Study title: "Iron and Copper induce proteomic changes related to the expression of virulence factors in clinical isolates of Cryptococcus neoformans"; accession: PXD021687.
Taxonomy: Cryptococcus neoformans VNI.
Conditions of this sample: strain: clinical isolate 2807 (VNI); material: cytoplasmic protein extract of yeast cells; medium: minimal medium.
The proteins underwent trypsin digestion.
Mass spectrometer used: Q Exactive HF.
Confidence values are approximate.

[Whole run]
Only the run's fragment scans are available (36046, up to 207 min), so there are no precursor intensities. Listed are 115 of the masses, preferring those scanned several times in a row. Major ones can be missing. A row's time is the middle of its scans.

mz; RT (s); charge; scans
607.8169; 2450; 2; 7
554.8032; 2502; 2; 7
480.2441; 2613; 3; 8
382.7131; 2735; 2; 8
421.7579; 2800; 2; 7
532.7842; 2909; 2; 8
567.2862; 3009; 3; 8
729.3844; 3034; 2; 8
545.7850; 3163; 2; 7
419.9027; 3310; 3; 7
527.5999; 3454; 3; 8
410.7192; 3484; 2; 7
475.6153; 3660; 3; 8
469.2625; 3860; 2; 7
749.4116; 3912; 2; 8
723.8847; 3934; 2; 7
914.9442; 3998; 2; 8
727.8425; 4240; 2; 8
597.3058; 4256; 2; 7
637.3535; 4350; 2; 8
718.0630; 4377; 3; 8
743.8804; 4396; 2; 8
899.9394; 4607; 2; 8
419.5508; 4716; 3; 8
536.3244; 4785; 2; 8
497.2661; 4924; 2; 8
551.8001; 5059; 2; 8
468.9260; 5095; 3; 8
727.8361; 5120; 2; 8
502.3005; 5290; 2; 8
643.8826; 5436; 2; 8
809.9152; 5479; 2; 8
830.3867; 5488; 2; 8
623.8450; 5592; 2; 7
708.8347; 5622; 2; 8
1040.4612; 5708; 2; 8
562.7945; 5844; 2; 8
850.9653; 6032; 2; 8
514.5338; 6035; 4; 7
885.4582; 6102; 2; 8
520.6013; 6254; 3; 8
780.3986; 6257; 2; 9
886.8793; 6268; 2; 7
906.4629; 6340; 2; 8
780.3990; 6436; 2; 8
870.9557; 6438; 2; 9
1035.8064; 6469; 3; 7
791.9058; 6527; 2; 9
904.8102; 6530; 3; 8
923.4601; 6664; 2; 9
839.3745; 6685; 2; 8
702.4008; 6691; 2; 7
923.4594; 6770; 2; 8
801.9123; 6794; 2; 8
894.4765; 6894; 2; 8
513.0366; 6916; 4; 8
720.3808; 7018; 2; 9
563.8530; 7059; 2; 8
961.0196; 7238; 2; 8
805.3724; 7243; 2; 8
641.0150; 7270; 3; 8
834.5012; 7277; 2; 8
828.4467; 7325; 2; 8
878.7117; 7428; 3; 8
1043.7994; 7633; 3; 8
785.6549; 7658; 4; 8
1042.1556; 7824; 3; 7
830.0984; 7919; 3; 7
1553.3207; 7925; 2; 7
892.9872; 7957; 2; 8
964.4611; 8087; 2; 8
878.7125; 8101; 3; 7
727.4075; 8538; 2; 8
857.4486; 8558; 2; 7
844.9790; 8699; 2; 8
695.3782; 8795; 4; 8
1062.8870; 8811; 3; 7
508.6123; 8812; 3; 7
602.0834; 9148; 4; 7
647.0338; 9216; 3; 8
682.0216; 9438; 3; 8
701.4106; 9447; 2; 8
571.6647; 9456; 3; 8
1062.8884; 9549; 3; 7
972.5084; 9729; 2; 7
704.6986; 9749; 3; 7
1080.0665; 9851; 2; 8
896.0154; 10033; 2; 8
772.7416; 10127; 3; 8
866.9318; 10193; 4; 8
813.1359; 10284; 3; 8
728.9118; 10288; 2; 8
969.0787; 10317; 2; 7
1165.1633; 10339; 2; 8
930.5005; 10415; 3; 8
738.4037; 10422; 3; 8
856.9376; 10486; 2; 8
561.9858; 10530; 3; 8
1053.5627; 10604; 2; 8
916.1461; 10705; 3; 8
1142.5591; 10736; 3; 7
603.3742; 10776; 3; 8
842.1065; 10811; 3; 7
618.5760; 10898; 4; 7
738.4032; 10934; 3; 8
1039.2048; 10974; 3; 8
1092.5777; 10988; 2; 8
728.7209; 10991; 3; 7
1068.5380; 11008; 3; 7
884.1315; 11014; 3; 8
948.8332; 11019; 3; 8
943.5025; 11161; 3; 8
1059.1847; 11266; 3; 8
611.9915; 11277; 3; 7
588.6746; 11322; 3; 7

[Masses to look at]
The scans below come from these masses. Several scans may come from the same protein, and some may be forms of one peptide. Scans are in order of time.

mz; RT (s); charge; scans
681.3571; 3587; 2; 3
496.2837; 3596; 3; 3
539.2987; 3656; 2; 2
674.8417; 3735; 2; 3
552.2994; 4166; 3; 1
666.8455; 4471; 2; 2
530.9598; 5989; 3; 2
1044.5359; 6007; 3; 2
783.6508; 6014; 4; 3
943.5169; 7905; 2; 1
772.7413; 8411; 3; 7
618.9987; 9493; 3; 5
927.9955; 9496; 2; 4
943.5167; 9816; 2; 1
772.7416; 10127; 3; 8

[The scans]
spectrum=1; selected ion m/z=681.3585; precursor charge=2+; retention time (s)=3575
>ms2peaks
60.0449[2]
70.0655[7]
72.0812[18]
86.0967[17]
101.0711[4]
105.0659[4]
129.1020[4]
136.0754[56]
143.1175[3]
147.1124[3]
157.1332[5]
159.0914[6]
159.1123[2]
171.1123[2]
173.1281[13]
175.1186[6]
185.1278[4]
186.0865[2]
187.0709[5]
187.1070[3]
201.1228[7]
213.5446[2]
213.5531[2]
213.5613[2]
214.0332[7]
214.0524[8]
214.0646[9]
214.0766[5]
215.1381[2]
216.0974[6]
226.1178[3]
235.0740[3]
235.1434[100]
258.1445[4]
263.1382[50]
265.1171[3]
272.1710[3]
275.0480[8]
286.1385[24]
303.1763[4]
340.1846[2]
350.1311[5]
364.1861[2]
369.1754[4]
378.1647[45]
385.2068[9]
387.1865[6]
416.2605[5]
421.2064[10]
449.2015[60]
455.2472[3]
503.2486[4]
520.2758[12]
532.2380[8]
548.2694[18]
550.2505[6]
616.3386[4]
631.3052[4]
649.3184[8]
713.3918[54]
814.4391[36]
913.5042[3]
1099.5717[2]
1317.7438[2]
Ion assignments:
  175.1186 y1
  303.1763 y2
  416.2605 y3
  616.3386 y5
  713.3918 y6
  814.4391 y7
  913.5042 y8
  1099.5717 y10
  263.1382 b2
  378.1647 b3
  449.2015 b4
  548.2694 b5
  649.3184 b6
  631.3052 b6-18
  235.1434 a2
  421.2064 a4
  520.2758 a5
  143.1175 int. AV-28
  171.1123 int. AV
  173.1281 int. VT-28
  187.0709 int. DA
  201.1228 int. VT
  286.1385 int. VDA
  385.2068 int. VDAV
  387.1865 int. DAVT
  70.0655 immonium P
  72.0812 immonium V
  86.0967 immonium L/I
  101.0711 immonium Q
  136.0754 immonium Y
Best match: YVDAVTPAEIQR
Estimated confidence: 99%
Alternative assignments: none in contention
From: mitochondrial processing peptidase (CNAG_03507, J9VYC1)

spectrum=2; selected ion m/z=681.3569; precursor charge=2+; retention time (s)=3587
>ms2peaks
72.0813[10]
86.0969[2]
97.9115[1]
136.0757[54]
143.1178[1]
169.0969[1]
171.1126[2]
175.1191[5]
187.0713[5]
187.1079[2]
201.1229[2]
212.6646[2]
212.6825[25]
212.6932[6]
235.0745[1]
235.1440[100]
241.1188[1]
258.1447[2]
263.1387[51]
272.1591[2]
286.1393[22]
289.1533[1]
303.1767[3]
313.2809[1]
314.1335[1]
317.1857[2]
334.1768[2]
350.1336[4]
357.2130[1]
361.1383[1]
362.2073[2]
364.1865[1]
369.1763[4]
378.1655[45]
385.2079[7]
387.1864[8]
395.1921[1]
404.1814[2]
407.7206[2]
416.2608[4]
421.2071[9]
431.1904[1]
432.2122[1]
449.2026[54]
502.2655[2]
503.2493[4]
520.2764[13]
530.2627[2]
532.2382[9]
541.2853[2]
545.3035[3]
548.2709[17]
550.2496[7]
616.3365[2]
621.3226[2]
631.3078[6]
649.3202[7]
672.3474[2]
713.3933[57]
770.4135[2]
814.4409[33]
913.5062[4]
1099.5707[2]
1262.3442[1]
The same precursor as scan 1 and at about the same time. Recurring here: scan 1's y1, y2, y3, y5, y6, y7, y8 and y10.
Ion assignments:
  175.1191 y1
  303.1767 y2
  416.2608 y3
  545.3035 y4
  616.3365 y5
  713.3933 y6
  814.4409 y7
  407.7206 y7(2+)
  913.5062 y8
  1099.5707 y10
  263.1387 b2
  378.1655 b3
  449.2026 b4
  548.2709 b5
  649.3202 b6
  541.2853 y10-18(2+)
  431.1904 b4-18
  530.2627 b5-18
  631.3078 b6-18
  235.1440 a2
  421.2071 a4
  520.2764 a5
  621.3226 a6
  672.3474 p-18(2+)
  143.1178 int. AV-28
  169.0969 int. PA
  171.1126 int. AV
  187.0713 int. DA
  201.1229 int. VT
  272.1591 int. AVT
  286.1393 int. VDA
  385.2079 int. VDAV
  387.1864 int. DAVT
  72.0813 immonium V
  86.0969 immonium L/I
  136.0757 immonium Y
Best match: YVDAVTPAEIQR
Estimated confidence: 99%
Alternative assignments: none in contention
From: mitochondrial processing peptidase (CNAG_03507, J9VYC1)

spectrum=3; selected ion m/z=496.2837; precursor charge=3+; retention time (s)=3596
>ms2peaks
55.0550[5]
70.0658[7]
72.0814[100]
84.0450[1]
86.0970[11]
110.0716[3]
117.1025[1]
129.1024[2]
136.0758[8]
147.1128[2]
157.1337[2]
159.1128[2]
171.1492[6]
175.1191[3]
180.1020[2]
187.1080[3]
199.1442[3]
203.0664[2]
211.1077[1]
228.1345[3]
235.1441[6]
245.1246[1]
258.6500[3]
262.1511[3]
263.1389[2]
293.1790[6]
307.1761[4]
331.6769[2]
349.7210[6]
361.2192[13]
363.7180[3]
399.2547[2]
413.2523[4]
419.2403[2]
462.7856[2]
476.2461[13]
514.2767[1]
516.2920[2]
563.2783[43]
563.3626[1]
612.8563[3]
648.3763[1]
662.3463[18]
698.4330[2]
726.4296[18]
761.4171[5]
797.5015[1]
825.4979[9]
Ion assignments: none made
Best match: none found

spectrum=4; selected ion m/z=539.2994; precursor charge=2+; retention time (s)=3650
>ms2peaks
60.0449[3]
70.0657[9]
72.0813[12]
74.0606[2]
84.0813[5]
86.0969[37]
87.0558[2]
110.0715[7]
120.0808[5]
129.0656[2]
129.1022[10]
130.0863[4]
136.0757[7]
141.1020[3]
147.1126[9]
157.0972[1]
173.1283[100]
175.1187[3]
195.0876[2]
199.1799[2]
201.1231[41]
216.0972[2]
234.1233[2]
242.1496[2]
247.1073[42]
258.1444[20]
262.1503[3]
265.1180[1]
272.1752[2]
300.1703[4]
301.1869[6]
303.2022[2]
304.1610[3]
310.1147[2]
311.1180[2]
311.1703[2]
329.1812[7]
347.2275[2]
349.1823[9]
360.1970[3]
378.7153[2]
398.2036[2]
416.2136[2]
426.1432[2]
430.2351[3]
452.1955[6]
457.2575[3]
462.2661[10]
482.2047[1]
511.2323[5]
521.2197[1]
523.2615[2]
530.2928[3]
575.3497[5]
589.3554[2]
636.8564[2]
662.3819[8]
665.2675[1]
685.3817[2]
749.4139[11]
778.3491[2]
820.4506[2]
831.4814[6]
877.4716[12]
Ion assignments:
  175.1187 y1
  262.1503 y2
  349.1823 y3
  462.2661 y4
  575.3497 y5
  662.3819 y6
  749.4139 y7
  820.4506 y8
  877.4716 y9
  201.1231 b2
  258.1444 b3
  329.1812 b4
  416.2136 b5
  430.2351 y9-18(2+)
  311.1703 b4-18
  398.2036 b5-18
  60.0449 a1
  173.1283 a2
  301.1869 a4
  530.2928 p-18(2+)
  129.0656 int. GA
  216.0972 int. GAS
  242.1496 int. LGA
  86.0969 immonium L/I
Best match: SLGASSLLSSR
Estimated confidence: 99%
Alternative assignments: none in contention
From: mitochondrial processing peptidase (CNAG_03507, J9VYC1)

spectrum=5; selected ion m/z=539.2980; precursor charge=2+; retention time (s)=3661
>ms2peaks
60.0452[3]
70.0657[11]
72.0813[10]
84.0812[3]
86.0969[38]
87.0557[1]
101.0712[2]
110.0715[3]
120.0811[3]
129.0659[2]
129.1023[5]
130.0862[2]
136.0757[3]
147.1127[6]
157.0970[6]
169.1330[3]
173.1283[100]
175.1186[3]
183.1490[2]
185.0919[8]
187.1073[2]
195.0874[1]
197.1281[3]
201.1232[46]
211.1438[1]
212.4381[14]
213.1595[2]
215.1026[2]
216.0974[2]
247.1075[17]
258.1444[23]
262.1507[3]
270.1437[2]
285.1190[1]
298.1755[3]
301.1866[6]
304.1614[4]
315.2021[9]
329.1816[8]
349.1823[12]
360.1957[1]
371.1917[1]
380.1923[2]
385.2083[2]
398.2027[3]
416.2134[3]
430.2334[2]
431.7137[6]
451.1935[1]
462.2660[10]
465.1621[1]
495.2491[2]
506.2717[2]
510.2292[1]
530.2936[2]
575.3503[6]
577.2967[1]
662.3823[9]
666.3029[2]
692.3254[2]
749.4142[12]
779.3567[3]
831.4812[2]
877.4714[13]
The same precursor as scan 4 and at about the same time. The peaks in common include that scan's y1, y2, y3, y4, y5, y6, y7 and y9.
Ion assignments:
  175.1186 y1
  262.1507 y2
  349.1823 y3
  462.2660 y4
  575.3503 y5
  662.3823 y6
  749.4142 y7
  877.4714 y9
  201.1232 b2
  258.1444 b3
  329.1816 b4
  416.2134 b5
  430.2334 y9-18(2+)
  398.2027 b5-18
  60.0452 a1
  173.1283 a2
  301.1866 a4
  530.2936 p-18(2+)
  101.0712 int. GA-28
  129.0659 int. GA
  216.0974 int. GAS
  86.0969 immonium L/I
Best match: SLGASSLLSSR
Estimated confidence: 99%
Alternative assignments: none in contention
From: mitochondrial processing peptidase (CNAG_03507, J9VYC1)
Probable co-eluting peptide: SPISDFDPAK, 2+, precursor 538.76. Ions: y1 147.1127, b2 185.0919, b3 298.1755, y3 315.2021, b4 385.2083, y5 577.2967, y6 692.3254, y7 779.3567

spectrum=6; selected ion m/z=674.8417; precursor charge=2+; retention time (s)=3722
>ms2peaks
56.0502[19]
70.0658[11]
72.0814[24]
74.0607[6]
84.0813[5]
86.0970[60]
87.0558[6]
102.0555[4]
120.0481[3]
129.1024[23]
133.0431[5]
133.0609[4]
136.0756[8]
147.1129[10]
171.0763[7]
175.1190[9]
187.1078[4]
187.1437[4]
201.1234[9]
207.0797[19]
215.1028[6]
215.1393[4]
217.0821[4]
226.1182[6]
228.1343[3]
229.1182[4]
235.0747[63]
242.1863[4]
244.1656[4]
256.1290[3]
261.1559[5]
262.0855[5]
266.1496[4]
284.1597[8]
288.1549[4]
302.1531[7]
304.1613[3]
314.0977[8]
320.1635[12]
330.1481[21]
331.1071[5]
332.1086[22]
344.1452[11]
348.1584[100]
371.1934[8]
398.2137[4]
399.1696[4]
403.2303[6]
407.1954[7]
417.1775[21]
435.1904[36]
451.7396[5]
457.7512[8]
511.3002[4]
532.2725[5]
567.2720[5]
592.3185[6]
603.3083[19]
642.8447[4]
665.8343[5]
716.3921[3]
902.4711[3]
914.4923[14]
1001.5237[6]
Ion assignments:
  175.1190 y1
  304.1613 y2
  403.2303 y3
  532.2725 y4
  603.3083 y5
  716.3921 y6
  914.4923 y8
  457.7512 y8(2+)
  1001.5237 y9
  235.0747 b2
  348.1584 b3
  435.1904 b4
  592.3185 y11-18(2+)
  171.0763 b2-64
  284.1597 b3-64
  330.1481 b3-18
  371.1934 b4-64
  417.1775 b4-18
  120.0481 a1
  207.0797 a2
  320.1635 a3
  407.1954 a4
  642.8447 p-64(2+)
  665.8343 p-18(2+)
  187.1437 int. TI-28
  201.1234 int. SI
  215.1393 int. TI
  229.1182 int. EV
  288.1549 int. SIS
  70.0658 immonium P
  72.0814 immonium V
  74.0607 immonium T
  86.0970 immonium L/I
  102.0555 immonium E
Best match: M(ox)SISPTIAEVER
Estimated confidence: 99%
Alternative assignments: none in contention
From: mitochondrial processing peptidase (CNAG_03507, J9VYC1)

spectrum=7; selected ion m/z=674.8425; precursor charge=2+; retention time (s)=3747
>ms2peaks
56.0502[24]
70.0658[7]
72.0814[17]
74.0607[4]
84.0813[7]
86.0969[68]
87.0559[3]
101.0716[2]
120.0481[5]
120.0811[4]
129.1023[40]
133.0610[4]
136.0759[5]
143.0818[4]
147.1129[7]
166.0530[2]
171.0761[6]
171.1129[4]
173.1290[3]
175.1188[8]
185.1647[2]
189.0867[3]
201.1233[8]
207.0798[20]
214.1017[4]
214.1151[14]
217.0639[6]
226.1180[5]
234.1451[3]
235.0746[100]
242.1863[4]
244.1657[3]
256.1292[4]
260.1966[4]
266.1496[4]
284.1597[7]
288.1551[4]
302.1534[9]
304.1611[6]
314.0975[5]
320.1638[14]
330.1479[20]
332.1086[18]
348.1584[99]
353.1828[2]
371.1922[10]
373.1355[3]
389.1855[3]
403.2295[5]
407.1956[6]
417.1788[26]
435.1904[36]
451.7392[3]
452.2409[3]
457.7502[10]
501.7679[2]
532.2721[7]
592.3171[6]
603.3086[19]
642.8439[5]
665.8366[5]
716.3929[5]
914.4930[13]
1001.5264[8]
Same precursor as scan 6 and at about the same time. Recurring here: scan 6's y2, y3, y4, y5, y6, y8, y8(2+) and y9.
Ion assignments:
  175.1188 y1
  304.1611 y2
  403.2295 y3
  532.2721 y4
  603.3086 y5
  716.3929 y6
  914.4930 y8
  457.7502 y8(2+)
  1001.5264 y9
  235.0746 b2
  348.1584 b3
  435.1904 b4
  592.3171 y11-18(2+)
  171.0761 b2-64
  217.0639 b2-18
  284.1597 b3-64
  330.1479 b3-18
  371.1922 b4-64
  417.1788 b4-18
  120.0481 a1
  207.0798 a2
  320.1638 a3
  407.1956 a4
  642.8439 p-64(2+)
  665.8366 p-18(2+)
  173.1290 int. SI-28
  201.1233 int. SI
  288.1551 int. SIS
  70.0658 immonium P
  72.0814 immonium V
  74.0607 immonium T
  86.0969 immonium L/I
Best match: M(ox)SISPTIAEVER
Estimated confidence: 99%
Alternative assignments: none in contention
From: mitochondrial processing peptidase (CNAG_03507, J9VYC1)

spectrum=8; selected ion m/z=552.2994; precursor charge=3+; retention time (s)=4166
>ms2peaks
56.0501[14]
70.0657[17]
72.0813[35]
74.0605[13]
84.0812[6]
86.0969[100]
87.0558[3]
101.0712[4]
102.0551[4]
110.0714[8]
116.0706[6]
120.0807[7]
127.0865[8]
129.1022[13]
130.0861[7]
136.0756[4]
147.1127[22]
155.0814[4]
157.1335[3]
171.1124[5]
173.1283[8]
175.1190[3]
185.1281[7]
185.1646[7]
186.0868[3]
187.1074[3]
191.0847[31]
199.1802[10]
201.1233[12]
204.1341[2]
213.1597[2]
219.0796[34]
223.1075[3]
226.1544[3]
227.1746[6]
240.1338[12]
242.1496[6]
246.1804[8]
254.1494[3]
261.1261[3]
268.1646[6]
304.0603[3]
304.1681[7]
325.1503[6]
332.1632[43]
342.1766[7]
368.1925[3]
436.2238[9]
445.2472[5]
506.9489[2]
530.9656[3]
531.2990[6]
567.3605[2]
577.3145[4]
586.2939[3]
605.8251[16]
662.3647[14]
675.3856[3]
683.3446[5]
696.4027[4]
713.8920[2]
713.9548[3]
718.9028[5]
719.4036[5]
Ion assignments: none made
Best match: none found

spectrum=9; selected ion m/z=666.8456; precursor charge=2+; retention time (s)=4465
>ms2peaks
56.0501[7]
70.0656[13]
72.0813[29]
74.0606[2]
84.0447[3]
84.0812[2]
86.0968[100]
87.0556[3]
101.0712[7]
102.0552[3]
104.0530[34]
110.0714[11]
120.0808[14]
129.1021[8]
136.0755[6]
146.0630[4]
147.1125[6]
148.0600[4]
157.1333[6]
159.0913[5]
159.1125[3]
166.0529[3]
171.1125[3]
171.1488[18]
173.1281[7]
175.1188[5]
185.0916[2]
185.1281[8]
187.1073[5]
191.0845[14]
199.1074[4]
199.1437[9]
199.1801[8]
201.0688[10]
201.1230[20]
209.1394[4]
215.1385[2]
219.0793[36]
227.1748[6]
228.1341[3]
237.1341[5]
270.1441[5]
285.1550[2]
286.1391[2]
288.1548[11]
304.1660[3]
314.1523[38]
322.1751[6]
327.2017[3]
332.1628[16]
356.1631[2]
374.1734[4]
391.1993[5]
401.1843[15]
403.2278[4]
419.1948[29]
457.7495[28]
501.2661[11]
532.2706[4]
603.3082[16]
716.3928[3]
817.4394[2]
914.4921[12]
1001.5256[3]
Relative to scan 6, this peptide measures about 15.99 Da lighter. The peaks in common include that scan's y1, y3, y4, y5, y6, y8, y8(2+) and y9. Shifted by that mass: that scan's b2 to 219.0793, b3 to 332.1628, b4 to 419.1948.
Ion assignments:
  175.1188 y1
  403.2278 y3
  532.2706 y4
  603.3082 y5
  716.3928 y6
  817.4394 y7
  914.4921 y8
  457.7495 y8(2+)
  1001.5256 y9
  501.2661 y9(2+)
  219.0793 b2
  332.1628 b3
  419.1948 b4
  201.0688 b2-18
  314.1523 b3-18
  401.1843 b4-18
  191.0845 a2
  391.1993 a4
  157.1333 int. IA-28
  171.1125 int. PT-28
  173.1281 int. SI-28
  185.0916 int. SP
  185.1281 int. IA
  199.1074 int. PT
  201.1230 int. SI
  215.1385 int. TI
  270.1441 int. SIS-18
  286.1391 int. SPT
  288.1548 int. SIS
  70.0656 immonium P
  72.0813 immonium V
  74.0606 immonium T
  84.0447 immonium E-18
  86.0968 immonium L/I
  102.0552 immonium E
  104.0530 immonium M
Best match: MSISPTIAEVER
Estimated confidence: 99%
Alternative assignments: none in contention
From: mitochondrial processing peptidase (CNAG_03507, J9VYC1)

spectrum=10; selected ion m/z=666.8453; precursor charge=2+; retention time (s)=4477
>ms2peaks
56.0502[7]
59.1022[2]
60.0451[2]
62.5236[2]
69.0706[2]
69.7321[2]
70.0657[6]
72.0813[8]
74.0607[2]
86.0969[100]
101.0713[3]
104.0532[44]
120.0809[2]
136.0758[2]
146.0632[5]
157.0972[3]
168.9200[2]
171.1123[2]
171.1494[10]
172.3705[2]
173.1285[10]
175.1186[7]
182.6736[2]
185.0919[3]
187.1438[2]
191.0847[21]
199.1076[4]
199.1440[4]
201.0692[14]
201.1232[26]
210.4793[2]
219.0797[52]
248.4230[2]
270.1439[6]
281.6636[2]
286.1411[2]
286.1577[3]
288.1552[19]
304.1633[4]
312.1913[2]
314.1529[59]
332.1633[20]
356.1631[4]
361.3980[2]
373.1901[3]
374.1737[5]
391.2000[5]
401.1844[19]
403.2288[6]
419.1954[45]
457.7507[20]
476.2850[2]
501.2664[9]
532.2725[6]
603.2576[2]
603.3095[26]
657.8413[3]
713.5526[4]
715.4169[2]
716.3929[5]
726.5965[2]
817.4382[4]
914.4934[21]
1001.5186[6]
The same precursor as scan 9 and at about the same time. The peaks in common include scan 9's y4, y5, y6, y7, y8, y8(2+), y9 and y9(2+).
Ion assignments:
  175.1186 y1
  304.1633 y2
  403.2288 y3
  532.2725 y4
  603.3095 y5
  716.3929 y6
  817.4382 y7
  914.4934 y8
  457.7507 y8(2+)
  1001.5186 y9
  501.2664 y9(2+)
  219.0797 b2
  332.1633 b3
  419.1954 b4
  201.0692 b2-18
  314.1529 b3-18
  401.1844 b4-18
  191.0847 a2
  391.2000 a4
  657.8413 p-18(2+)
  157.0972 int. SP-28
  171.1123 int. PT-28
  173.1285 int. SI-28
  185.0919 int. SP
  199.1076 int. PT
  201.1232 int. SI
  270.1439 int. SIS-18
  286.1411 int. SPT
  288.1552 int. SIS
  312.1913 int. PTI
  60.0451 immonium S
  70.0657 immonium P
  72.0813 immonium V
  74.0607 immonium T
  86.0969 immonium L/I
  104.0532 immonium M
Best match: MSISPTIAEVER
Estimated confidence: 99%
Alternative assignments: none in contention
From: mitochondrial processing peptidase (CNAG_03507, J9VYC1)

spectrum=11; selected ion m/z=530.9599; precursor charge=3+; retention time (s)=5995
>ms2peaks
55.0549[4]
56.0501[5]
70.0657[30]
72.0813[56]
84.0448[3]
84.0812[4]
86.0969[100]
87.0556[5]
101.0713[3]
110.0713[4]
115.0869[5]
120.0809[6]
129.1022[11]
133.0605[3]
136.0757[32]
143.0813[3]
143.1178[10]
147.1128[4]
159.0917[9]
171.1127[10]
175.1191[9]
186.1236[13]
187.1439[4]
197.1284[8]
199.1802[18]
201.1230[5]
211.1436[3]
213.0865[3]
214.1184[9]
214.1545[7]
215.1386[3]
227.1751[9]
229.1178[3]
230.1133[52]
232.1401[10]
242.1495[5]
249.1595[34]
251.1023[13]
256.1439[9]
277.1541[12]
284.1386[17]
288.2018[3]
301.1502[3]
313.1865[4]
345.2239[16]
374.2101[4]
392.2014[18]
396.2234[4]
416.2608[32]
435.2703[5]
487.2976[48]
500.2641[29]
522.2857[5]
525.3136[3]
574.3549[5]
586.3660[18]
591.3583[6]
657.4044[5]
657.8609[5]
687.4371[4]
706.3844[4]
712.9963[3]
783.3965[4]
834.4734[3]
Ion assignments:
  175.1191 y1
  232.1401 y2
  345.2239 y3
  416.2608 y4
  487.2976 y5
  586.3660 y6
  657.4044 y7
  657.8609 y12(2+)
  277.1541 b2
  249.1595 a2
  115.0869 int. AA-28
  143.0813 int. AA
  143.1178 int. AV-28
  171.1127 int. AV
  201.1230 int. DI-28
  229.1178 int. DI
  242.1495 int. AVA
  313.1865 int. AVAA
  72.0813 immonium V
  84.0812 immonium K-17
  86.0969 immonium L/I
  136.0757 immonium Y
  159.0917 immonium W
Best match: YLWDKDIAVAALGR
Estimated confidence: 99%
Alternative assignments: none in contention
From: mitochondrial processing peptidase (CNAG_03507, J9VYC1)

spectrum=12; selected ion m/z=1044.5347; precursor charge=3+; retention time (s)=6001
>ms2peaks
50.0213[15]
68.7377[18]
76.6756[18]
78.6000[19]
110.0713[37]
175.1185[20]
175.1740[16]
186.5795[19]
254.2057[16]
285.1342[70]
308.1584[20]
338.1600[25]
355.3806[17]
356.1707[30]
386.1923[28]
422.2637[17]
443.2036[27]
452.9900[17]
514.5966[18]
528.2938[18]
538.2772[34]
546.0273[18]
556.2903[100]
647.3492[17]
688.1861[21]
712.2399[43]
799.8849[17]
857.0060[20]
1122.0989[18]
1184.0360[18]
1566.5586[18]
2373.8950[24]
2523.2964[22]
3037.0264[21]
Ion assignments:
  175.1185 y1
  285.1342 b2
  356.1707 b3
  443.2036 b4
  556.2903 b5
  338.1600 b3-18
  538.2772 b5-18
  528.2938 a5
  110.0713 immonium H
Best match: HFASLPVSSNPIPLGGQSHTPAEFIGSEVR
Estimated confidence: 60%
Alternative assignments: none in contention
From: mitochondrial processing peptidase (CNAG_03507, J9VYC1), if the peptide is right

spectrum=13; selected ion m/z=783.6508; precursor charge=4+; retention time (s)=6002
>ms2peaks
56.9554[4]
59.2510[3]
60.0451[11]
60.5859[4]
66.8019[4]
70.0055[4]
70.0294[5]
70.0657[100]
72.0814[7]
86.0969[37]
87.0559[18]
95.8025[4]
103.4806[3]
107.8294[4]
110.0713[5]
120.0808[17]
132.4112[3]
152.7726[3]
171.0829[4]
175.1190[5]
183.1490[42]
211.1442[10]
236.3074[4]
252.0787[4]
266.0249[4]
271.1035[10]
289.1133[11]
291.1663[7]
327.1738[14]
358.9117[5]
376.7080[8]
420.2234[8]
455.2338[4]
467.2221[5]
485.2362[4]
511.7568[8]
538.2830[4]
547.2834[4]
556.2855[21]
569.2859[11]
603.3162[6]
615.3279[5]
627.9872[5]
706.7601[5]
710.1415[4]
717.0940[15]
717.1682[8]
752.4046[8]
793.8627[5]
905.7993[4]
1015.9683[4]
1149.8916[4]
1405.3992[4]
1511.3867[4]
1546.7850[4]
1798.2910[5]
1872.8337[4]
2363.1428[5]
Ion assignments:
  175.1190 y1
  547.2834 y5
  603.3162 y11(2+)
  627.9872 y18(3+)
  556.2855 b5
  327.1738 b6(2+)
  752.4046 b7
  376.7080 b7(2+)
  420.2234 b8(2+)
  569.2859 b11(2+)
  2363.1428 y23-17
  511.7568 b10-18(2+)
  183.1490 int. LP-28
  211.1442 int. LP
  271.1035 int. SSN-18
  289.1133 int. SSN
  485.2362 int. PVSSN
  60.0451 immonium S
  70.0657 immonium P
  72.0814 immonium V
  86.0969 immonium L/I
  87.0559 immonium N
  110.0713 immonium H
  120.0808 immonium F
Best match: HFASLPVSSNPIPLGGQSHTPAEFIGSEVR
Estimated confidence: 90%
Alternative assignments: none in contention
From: mitochondrial processing peptidase (CNAG_03507, J9VYC1)

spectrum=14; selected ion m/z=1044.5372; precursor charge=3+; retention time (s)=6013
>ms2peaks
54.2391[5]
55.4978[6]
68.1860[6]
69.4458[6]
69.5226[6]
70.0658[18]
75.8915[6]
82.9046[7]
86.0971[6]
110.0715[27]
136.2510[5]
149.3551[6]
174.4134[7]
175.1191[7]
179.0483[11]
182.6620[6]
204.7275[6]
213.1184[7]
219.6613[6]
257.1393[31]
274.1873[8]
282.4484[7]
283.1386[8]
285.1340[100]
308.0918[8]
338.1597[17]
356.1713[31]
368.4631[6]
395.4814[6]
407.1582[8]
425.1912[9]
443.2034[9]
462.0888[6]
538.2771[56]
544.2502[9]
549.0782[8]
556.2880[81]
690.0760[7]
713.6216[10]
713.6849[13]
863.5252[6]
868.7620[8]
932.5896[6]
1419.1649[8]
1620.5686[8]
Ion assignments:
  175.1191 y1
  274.1873 y2
  285.1340 b2
  356.1713 b3
  443.2034 b4
  556.2880 b5
  338.1597 b3-18
  425.1912 b4-18
  538.2771 b5-18
  257.1393 a2
  70.0658 immonium P
  86.0971 immonium L/I
  110.0715 immonium H
Best match: HFASLPVSSNPIPLGGQSHTPAEFIGSEVR
Estimated confidence: 60%
Alternative assignments: none in contention
From: mitochondrial processing peptidase (CNAG_03507, J9VYC1), if the peptide is right

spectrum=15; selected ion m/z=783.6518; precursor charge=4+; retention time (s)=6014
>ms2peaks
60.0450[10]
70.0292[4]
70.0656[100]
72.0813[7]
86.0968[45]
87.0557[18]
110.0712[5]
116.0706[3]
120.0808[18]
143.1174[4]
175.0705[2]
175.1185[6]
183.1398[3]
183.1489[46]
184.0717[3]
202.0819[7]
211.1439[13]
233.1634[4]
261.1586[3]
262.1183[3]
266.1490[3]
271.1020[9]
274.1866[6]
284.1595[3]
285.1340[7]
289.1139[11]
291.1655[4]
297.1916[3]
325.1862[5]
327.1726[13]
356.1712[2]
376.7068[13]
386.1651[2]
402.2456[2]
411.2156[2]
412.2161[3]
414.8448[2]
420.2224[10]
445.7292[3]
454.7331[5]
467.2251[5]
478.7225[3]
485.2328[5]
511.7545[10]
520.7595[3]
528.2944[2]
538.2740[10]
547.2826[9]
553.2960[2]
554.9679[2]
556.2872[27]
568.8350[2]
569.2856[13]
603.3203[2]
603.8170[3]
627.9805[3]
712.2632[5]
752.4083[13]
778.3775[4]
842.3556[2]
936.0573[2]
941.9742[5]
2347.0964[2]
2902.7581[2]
The same precursor as scan 13 and at about the same time. Recurring here: that scan's b6(2+), b7, b7(2+), b8(2+), b11(2+), y1, y5 and y18(3+).
Ion assignments:
  175.1185 y1
  274.1866 y2
  547.2826 y5
  627.9805 y18(3+)
  285.1340 b2
  356.1712 b3
  556.2872 b5
  327.1726 b6(2+)
  752.4083 b7
  376.7068 b7(2+)
  420.2224 b8(2+)
  520.7595 b10(2+)
  569.2856 b11(2+)
  538.2740 b5-18
  411.2156 b8-18(2+)
  454.7331 b9-18(2+)
  511.7545 b10-18(2+)
  528.2944 a5
  175.0705 int. SS
  183.1489 int. LP-28
  184.0717 int. SN-18
  202.0819 int. SN
  211.1439 int. LP
  233.1634 int. FI-28
  261.1586 int. FI
  266.1490 int. PVS-18
  271.1020 int. SSN-18
  284.1595 int. PVS
  289.1139 int. SSN
  325.1862 int. NPI
  386.1651 int. SSNP
  412.2161 int. SNPI
  485.2328 int. PVSSN
  60.0450 immonium S
  70.0656 immonium P
  72.0813 immonium V
  86.0968 immonium L/I
  87.0557 immonium N
  110.0712 immonium H
  120.0808 immonium F
Best match: HFASLPVSSNPIPLGGQSHTPAEFIGSEVR
Estimated confidence: 90%
Alternative assignments: none in contention
From: mitochondrial processing peptidase (CNAG_03507, J9VYC1)

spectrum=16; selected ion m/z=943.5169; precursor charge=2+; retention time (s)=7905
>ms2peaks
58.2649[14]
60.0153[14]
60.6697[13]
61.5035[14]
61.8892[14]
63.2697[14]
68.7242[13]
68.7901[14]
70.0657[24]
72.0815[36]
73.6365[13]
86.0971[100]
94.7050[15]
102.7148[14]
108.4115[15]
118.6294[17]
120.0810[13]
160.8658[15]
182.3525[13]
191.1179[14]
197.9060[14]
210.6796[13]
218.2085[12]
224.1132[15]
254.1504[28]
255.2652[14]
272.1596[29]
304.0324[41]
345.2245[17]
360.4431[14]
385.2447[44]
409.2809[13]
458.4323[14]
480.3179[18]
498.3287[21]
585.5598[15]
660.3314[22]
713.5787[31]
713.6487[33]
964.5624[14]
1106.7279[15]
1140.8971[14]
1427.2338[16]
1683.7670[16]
Ion assignments:
  345.2245 y3
  660.3314 y6
  272.1596 b3
  385.2447 b4
  498.3287 b5
  254.1504 b3-18
  480.3179 b5-18
  86.0971 immonium L/I
Best match: ASLLLGLDGTTAIAEDIGR
Estimated confidence: 90%
Alternative assignments: none in contention
From: mitochondrial processing peptidase (CNAG_03507, J9VYC1)

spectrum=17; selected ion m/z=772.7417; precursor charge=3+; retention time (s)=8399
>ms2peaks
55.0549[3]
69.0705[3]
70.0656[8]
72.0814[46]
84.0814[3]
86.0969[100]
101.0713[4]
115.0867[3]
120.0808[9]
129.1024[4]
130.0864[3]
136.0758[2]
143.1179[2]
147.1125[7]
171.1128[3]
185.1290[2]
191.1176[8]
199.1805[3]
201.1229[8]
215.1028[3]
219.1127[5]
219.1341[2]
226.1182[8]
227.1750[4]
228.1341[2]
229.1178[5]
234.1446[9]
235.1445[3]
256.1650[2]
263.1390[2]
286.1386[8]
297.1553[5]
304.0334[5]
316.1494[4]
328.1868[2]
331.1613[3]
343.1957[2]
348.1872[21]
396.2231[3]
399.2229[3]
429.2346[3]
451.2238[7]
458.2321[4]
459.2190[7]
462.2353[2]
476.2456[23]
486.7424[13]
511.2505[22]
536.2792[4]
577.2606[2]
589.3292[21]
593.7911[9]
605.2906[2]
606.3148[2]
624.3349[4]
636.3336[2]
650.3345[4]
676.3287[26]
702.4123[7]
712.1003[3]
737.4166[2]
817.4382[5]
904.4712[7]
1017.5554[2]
Ion assignments:
  147.1125 y1
  234.1446 y2
  348.1872 y3
  476.2456 y4
  589.3292 y5
  702.4123 y6
  817.4382 y7
  904.4712 y8
  1017.5554 y9
  219.1127 b2
  462.2353 b4
  577.2606 b5
  676.3287 b6
  451.2238 b8(2+)
  486.7424 b9(2+)
  536.2792 b10(2+)
  593.7911 b11(2+)
  650.3345 b12(2+)
  129.1024 y1-18
  130.0864 y1-17
  331.1613 y3-17
  458.2321 y4-18
  459.2190 y4-17
  343.1957 y6-17(2+)
  191.1176 a2
  143.1179 int. AV-28
  171.1128 int. AV
  199.1805 int. IL-28
  201.1229 int. LS
  215.1028 int. DV
  226.1182 int. PQ
  227.1750 int. IL
  229.1178 int. DI
  286.1386 int. AVD
  297.1553 int. PQA
  316.1494 int. LSD
  328.1868 int. VDI
  396.2231 int. VPQA
  399.2229 int. AVDI
  429.2346 int. DILS
  511.2505 int. PQAVD
  624.3349 int. PQAVDI
  70.0656 immonium P
  72.0814 immonium V
  84.0814 immonium K-17
  86.0969 immonium L/I
  101.0713 immonium Q
  120.0808 immonium F
Best match: AFDKDVPQAVDILSDILQNSK
Estimated confidence: 99%
Alternative assignments: none in contention
From: mitochondrial processing peptidase (CNAG_03507, J9VYC1)

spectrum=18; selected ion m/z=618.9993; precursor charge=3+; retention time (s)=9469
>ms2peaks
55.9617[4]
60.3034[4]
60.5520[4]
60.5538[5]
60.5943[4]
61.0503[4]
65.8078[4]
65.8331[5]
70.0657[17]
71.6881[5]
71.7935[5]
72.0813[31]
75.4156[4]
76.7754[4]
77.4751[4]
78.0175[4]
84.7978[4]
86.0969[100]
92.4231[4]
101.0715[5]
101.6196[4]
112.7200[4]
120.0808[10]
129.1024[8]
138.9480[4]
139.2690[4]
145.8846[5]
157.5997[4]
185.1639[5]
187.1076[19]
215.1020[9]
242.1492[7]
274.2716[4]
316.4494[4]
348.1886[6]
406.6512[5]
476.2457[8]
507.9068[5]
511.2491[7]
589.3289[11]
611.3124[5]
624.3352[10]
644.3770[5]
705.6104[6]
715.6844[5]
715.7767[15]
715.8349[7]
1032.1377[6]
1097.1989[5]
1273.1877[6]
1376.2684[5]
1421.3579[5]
Against scan 17, the neutral mass is about 461.23 Da lighter. Recurring here: that scan's y3, y4 and y5. Moved by the same mass: scan 17's b6 to 215.1020 (b2 here).
Ion assignments:
  348.1886 y3
  476.2457 y4
  589.3289 y5
  215.1020 b2
  511.2491 b5
  129.1024 y1-18
  187.1076 a2
  242.1492 int. LQ
  624.3352 int. PQAVDI
  70.0657 immonium P
  72.0813 immonium V
  86.0969 immonium L/I
  101.0715 immonium Q
Best match: DVPQAVDILSDILQNSK
Estimated confidence: 90%
Alternative assignments: none in contention
From: mitochondrial processing peptidase (CNAG_03507, J9VYC1)

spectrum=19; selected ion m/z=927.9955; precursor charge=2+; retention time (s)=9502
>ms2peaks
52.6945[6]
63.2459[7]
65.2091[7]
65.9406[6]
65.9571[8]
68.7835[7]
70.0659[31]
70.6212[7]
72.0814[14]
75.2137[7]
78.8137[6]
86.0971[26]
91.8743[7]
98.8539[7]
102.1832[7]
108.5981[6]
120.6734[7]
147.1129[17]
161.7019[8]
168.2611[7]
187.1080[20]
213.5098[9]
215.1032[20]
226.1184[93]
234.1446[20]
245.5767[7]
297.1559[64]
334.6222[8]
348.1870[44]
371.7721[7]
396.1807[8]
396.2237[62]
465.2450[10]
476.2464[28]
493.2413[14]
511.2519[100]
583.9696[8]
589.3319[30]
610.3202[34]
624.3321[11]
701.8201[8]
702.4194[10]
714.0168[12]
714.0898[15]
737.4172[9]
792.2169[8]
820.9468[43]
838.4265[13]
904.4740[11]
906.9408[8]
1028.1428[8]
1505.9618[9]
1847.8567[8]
Same neutral mass as scan 18, at another charge. Recurring here: scan 18's b2, b5, y3, y4 and y5.
Ion assignments:
  147.1129 y1
  234.1446 y2
  348.1870 y3
  476.2464 y4
  589.3319 y5
  702.4194 y6
  904.4740 y8
  820.9468 y15(2+)
  215.1032 b2
  511.2519 b5
  610.3202 b6
  838.4265 b8
  493.2413 b5-18
  187.1080 a2
  226.1184 int. PQ
  297.1559 int. PQA
  396.2237 int. VPQA
  624.3321 int. PQAVDI
  70.0659 immonium P
  72.0814 immonium V
  86.0971 immonium L/I
Best match: DVPQAVDILSDILQNSK
Estimated confidence: 99%
Alternative assignments: none in contention
From: mitochondrial processing peptidase (CNAG_03507, J9VYC1)

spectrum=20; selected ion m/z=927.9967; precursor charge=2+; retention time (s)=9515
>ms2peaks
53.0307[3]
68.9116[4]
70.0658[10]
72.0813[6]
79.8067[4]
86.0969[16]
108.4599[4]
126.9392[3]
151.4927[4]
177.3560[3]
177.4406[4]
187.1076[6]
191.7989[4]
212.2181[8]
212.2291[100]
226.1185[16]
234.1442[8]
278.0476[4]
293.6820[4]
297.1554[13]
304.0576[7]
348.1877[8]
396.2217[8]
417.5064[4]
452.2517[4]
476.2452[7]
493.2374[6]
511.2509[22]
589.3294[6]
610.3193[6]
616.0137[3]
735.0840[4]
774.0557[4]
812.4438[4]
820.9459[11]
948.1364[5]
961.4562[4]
Same precursor as scan 19 and at about the same time. The peaks in common include scan 19's b5, b6, y2, y3, y4, y5 and y15(2+).
Ion assignments:
  234.1442 y2
  348.1877 y3
  476.2452 y4
  589.3294 y5
  820.9459 y15(2+)
  511.2509 b5
  610.3193 b6
  493.2374 b5-18
  187.1076 a2
  297.1554 int. PQA
  396.2217 int. VPQA
  70.0658 immonium P
  72.0813 immonium V
  86.0969 immonium L/I
Best match: DVPQAVDILSDILQNSK
Estimated confidence: 90%
Alternative assignments: none in contention
From: mitochondrial processing peptidase (CNAG_03507, J9VYC1)

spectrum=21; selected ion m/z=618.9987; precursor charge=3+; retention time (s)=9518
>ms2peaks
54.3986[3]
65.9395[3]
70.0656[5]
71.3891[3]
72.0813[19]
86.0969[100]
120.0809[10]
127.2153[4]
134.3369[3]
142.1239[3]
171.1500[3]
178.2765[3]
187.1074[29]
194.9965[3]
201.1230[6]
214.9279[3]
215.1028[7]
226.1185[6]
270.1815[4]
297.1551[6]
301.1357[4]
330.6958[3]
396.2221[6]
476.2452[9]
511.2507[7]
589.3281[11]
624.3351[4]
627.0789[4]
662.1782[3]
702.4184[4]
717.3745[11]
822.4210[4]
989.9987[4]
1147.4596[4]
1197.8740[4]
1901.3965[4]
The same precursor as scan 18. The peaks in common include scan 18's b2, b5, y4 and y5.
Ion assignments:
  476.2452 y4
  589.3281 y5
  702.4184 y6
  215.1028 b2
  511.2507 b5
  187.1074 a2
  201.1230 int. LS
  226.1185 int. PQ
  297.1551 int. PQA
  396.2221 int. VPQA
  624.3351 int. PQAVDI
  70.0656 immonium P
  72.0813 immonium V
  86.0969 immonium L/I
Best match: DVPQAVDILSDILQNSK
Estimated confidence: 90%
Alternative assignments: none in contention
From: mitochondrial processing peptidase (CNAG_03507, J9VYC1)

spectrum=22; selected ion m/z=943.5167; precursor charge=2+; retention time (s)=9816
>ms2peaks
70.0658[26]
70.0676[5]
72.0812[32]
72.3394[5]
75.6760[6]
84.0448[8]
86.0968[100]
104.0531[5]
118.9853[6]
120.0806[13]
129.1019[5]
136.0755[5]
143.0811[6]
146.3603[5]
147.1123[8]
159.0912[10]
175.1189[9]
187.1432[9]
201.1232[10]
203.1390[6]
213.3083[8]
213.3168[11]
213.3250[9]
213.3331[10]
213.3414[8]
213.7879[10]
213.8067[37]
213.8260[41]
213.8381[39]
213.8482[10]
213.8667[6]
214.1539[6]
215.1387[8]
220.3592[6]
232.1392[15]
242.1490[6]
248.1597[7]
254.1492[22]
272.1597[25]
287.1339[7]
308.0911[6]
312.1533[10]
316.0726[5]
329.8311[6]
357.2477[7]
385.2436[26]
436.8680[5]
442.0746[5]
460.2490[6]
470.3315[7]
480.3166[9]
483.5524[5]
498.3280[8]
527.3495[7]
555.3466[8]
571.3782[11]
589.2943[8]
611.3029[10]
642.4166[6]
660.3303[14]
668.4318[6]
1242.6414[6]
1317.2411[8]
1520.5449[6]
Same precursor as scan 16, but 32 min later. Shared peaks include that scan's b3, b4, b5 and y6.
Ion assignments:
  175.1189 y1
  232.1392 y2
  460.2490 y4
  589.2943 y5
  660.3303 y6
  272.1597 b3
  385.2436 b4
  498.3280 b5
  555.3466 b6
  668.4318 b7
  254.1492 b3-18
  480.3166 b5-18
  357.2477 a4
  470.3315 a5
  84.0448 immonium E-18
  86.0968 immonium L/I
Best match: ASLLLGLDGTTAIAEDIGR
Estimated confidence: 99%
Alternative assignments: none in contention
From: mitochondrial processing peptidase (CNAG_03507, J9VYC1)

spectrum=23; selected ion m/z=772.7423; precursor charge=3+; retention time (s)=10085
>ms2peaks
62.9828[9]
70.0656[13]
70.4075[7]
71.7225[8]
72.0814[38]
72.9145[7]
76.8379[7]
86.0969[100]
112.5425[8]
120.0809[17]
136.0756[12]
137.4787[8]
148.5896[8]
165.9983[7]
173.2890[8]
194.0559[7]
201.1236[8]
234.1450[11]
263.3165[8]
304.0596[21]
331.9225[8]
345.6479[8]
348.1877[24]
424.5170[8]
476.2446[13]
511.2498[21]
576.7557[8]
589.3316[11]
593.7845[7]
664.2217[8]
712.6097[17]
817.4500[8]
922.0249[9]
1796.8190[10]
The same precursor as scan 17, but 28 min later. Shared peaks include that scan's b11(2+), y2, y3, y4, y5 and y7.
Ion assignments:
  234.1450 y2
  348.1877 y3
  476.2446 y4
  589.3316 y5
  817.4500 y7
  593.7845 b11(2+)
  201.1236 int. LS
  511.2498 int. PQAVD
  70.0656 immonium P
  72.0814 immonium V
  86.0969 immonium L/I
  120.0809 immonium F
Best match: AFDKDVPQAVDILSDILQNSK
Estimated confidence: 90%
Alternative assignments: none in contention
From: mitochondrial processing peptidase (CNAG_03507, J9VYC1)

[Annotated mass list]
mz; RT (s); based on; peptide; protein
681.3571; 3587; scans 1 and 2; YVDAVTPAEIQR; mitochondrial processing peptidase (J9VYC1)
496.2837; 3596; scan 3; unlabelled; -
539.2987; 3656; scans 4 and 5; SLGASSLLSSR; mitochondrial processing peptidase (J9VYC1)
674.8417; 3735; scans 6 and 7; M(ox)SISPTIAEVER; mitochondrial processing peptidase (J9VYC1)
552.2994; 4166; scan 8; unlabelled; -
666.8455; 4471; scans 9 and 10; MSISPTIAEVER; mitochondrial processing peptidase (J9VYC1)
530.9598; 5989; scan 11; YLWDKDIAVAALGR; mitochondrial processing peptidase (J9VYC1)
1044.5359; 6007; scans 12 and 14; HFASLPVSSNPIPLGGQSHTPAEFIGSEVR (uncertain); mitochondrial processing peptidase (J9VYC1), if the peptide is right
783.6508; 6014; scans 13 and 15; HFASLPVSSNPIPLGGQSHTPAEFIGSEVR; mitochondrial processing peptidase (J9VYC1)
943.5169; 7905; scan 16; ASLLLGLDGTTAIAEDIGR; mitochondrial processing peptidase (J9VYC1)
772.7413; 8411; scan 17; AFDKDVPQAVDILSDILQNSK; mitochondrial processing peptidase (J9VYC1)
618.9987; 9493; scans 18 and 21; DVPQAVDILSDILQNSK; mitochondrial processing peptidase (J9VYC1)
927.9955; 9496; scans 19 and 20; DVPQAVDILSDILQNSK; mitochondrial processing peptidase (J9VYC1)
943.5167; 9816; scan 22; ASLLLGLDGTTAIAEDIGR; mitochondrial processing peptidase (J9VYC1)
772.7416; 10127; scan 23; AFDKDVPQAVDILSDILQNSK; mitochondrial processing peptidase (J9VYC1)

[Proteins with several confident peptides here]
- Scans 1, 2, 4, 5, 6, 7, 9, 10, 11, 13, 15, 16, 17, 18, 19, 20, 21, 22 and 23: 8 peptides of mitochondrial processing peptidase (CNAG_03507, J9VYC1). These scans cover residues 95-115, 209-238, 279-289, 342-353, 360-378, 395-406 and 411-424 of its 443 residues. Scans 12 and 14 may belong here too.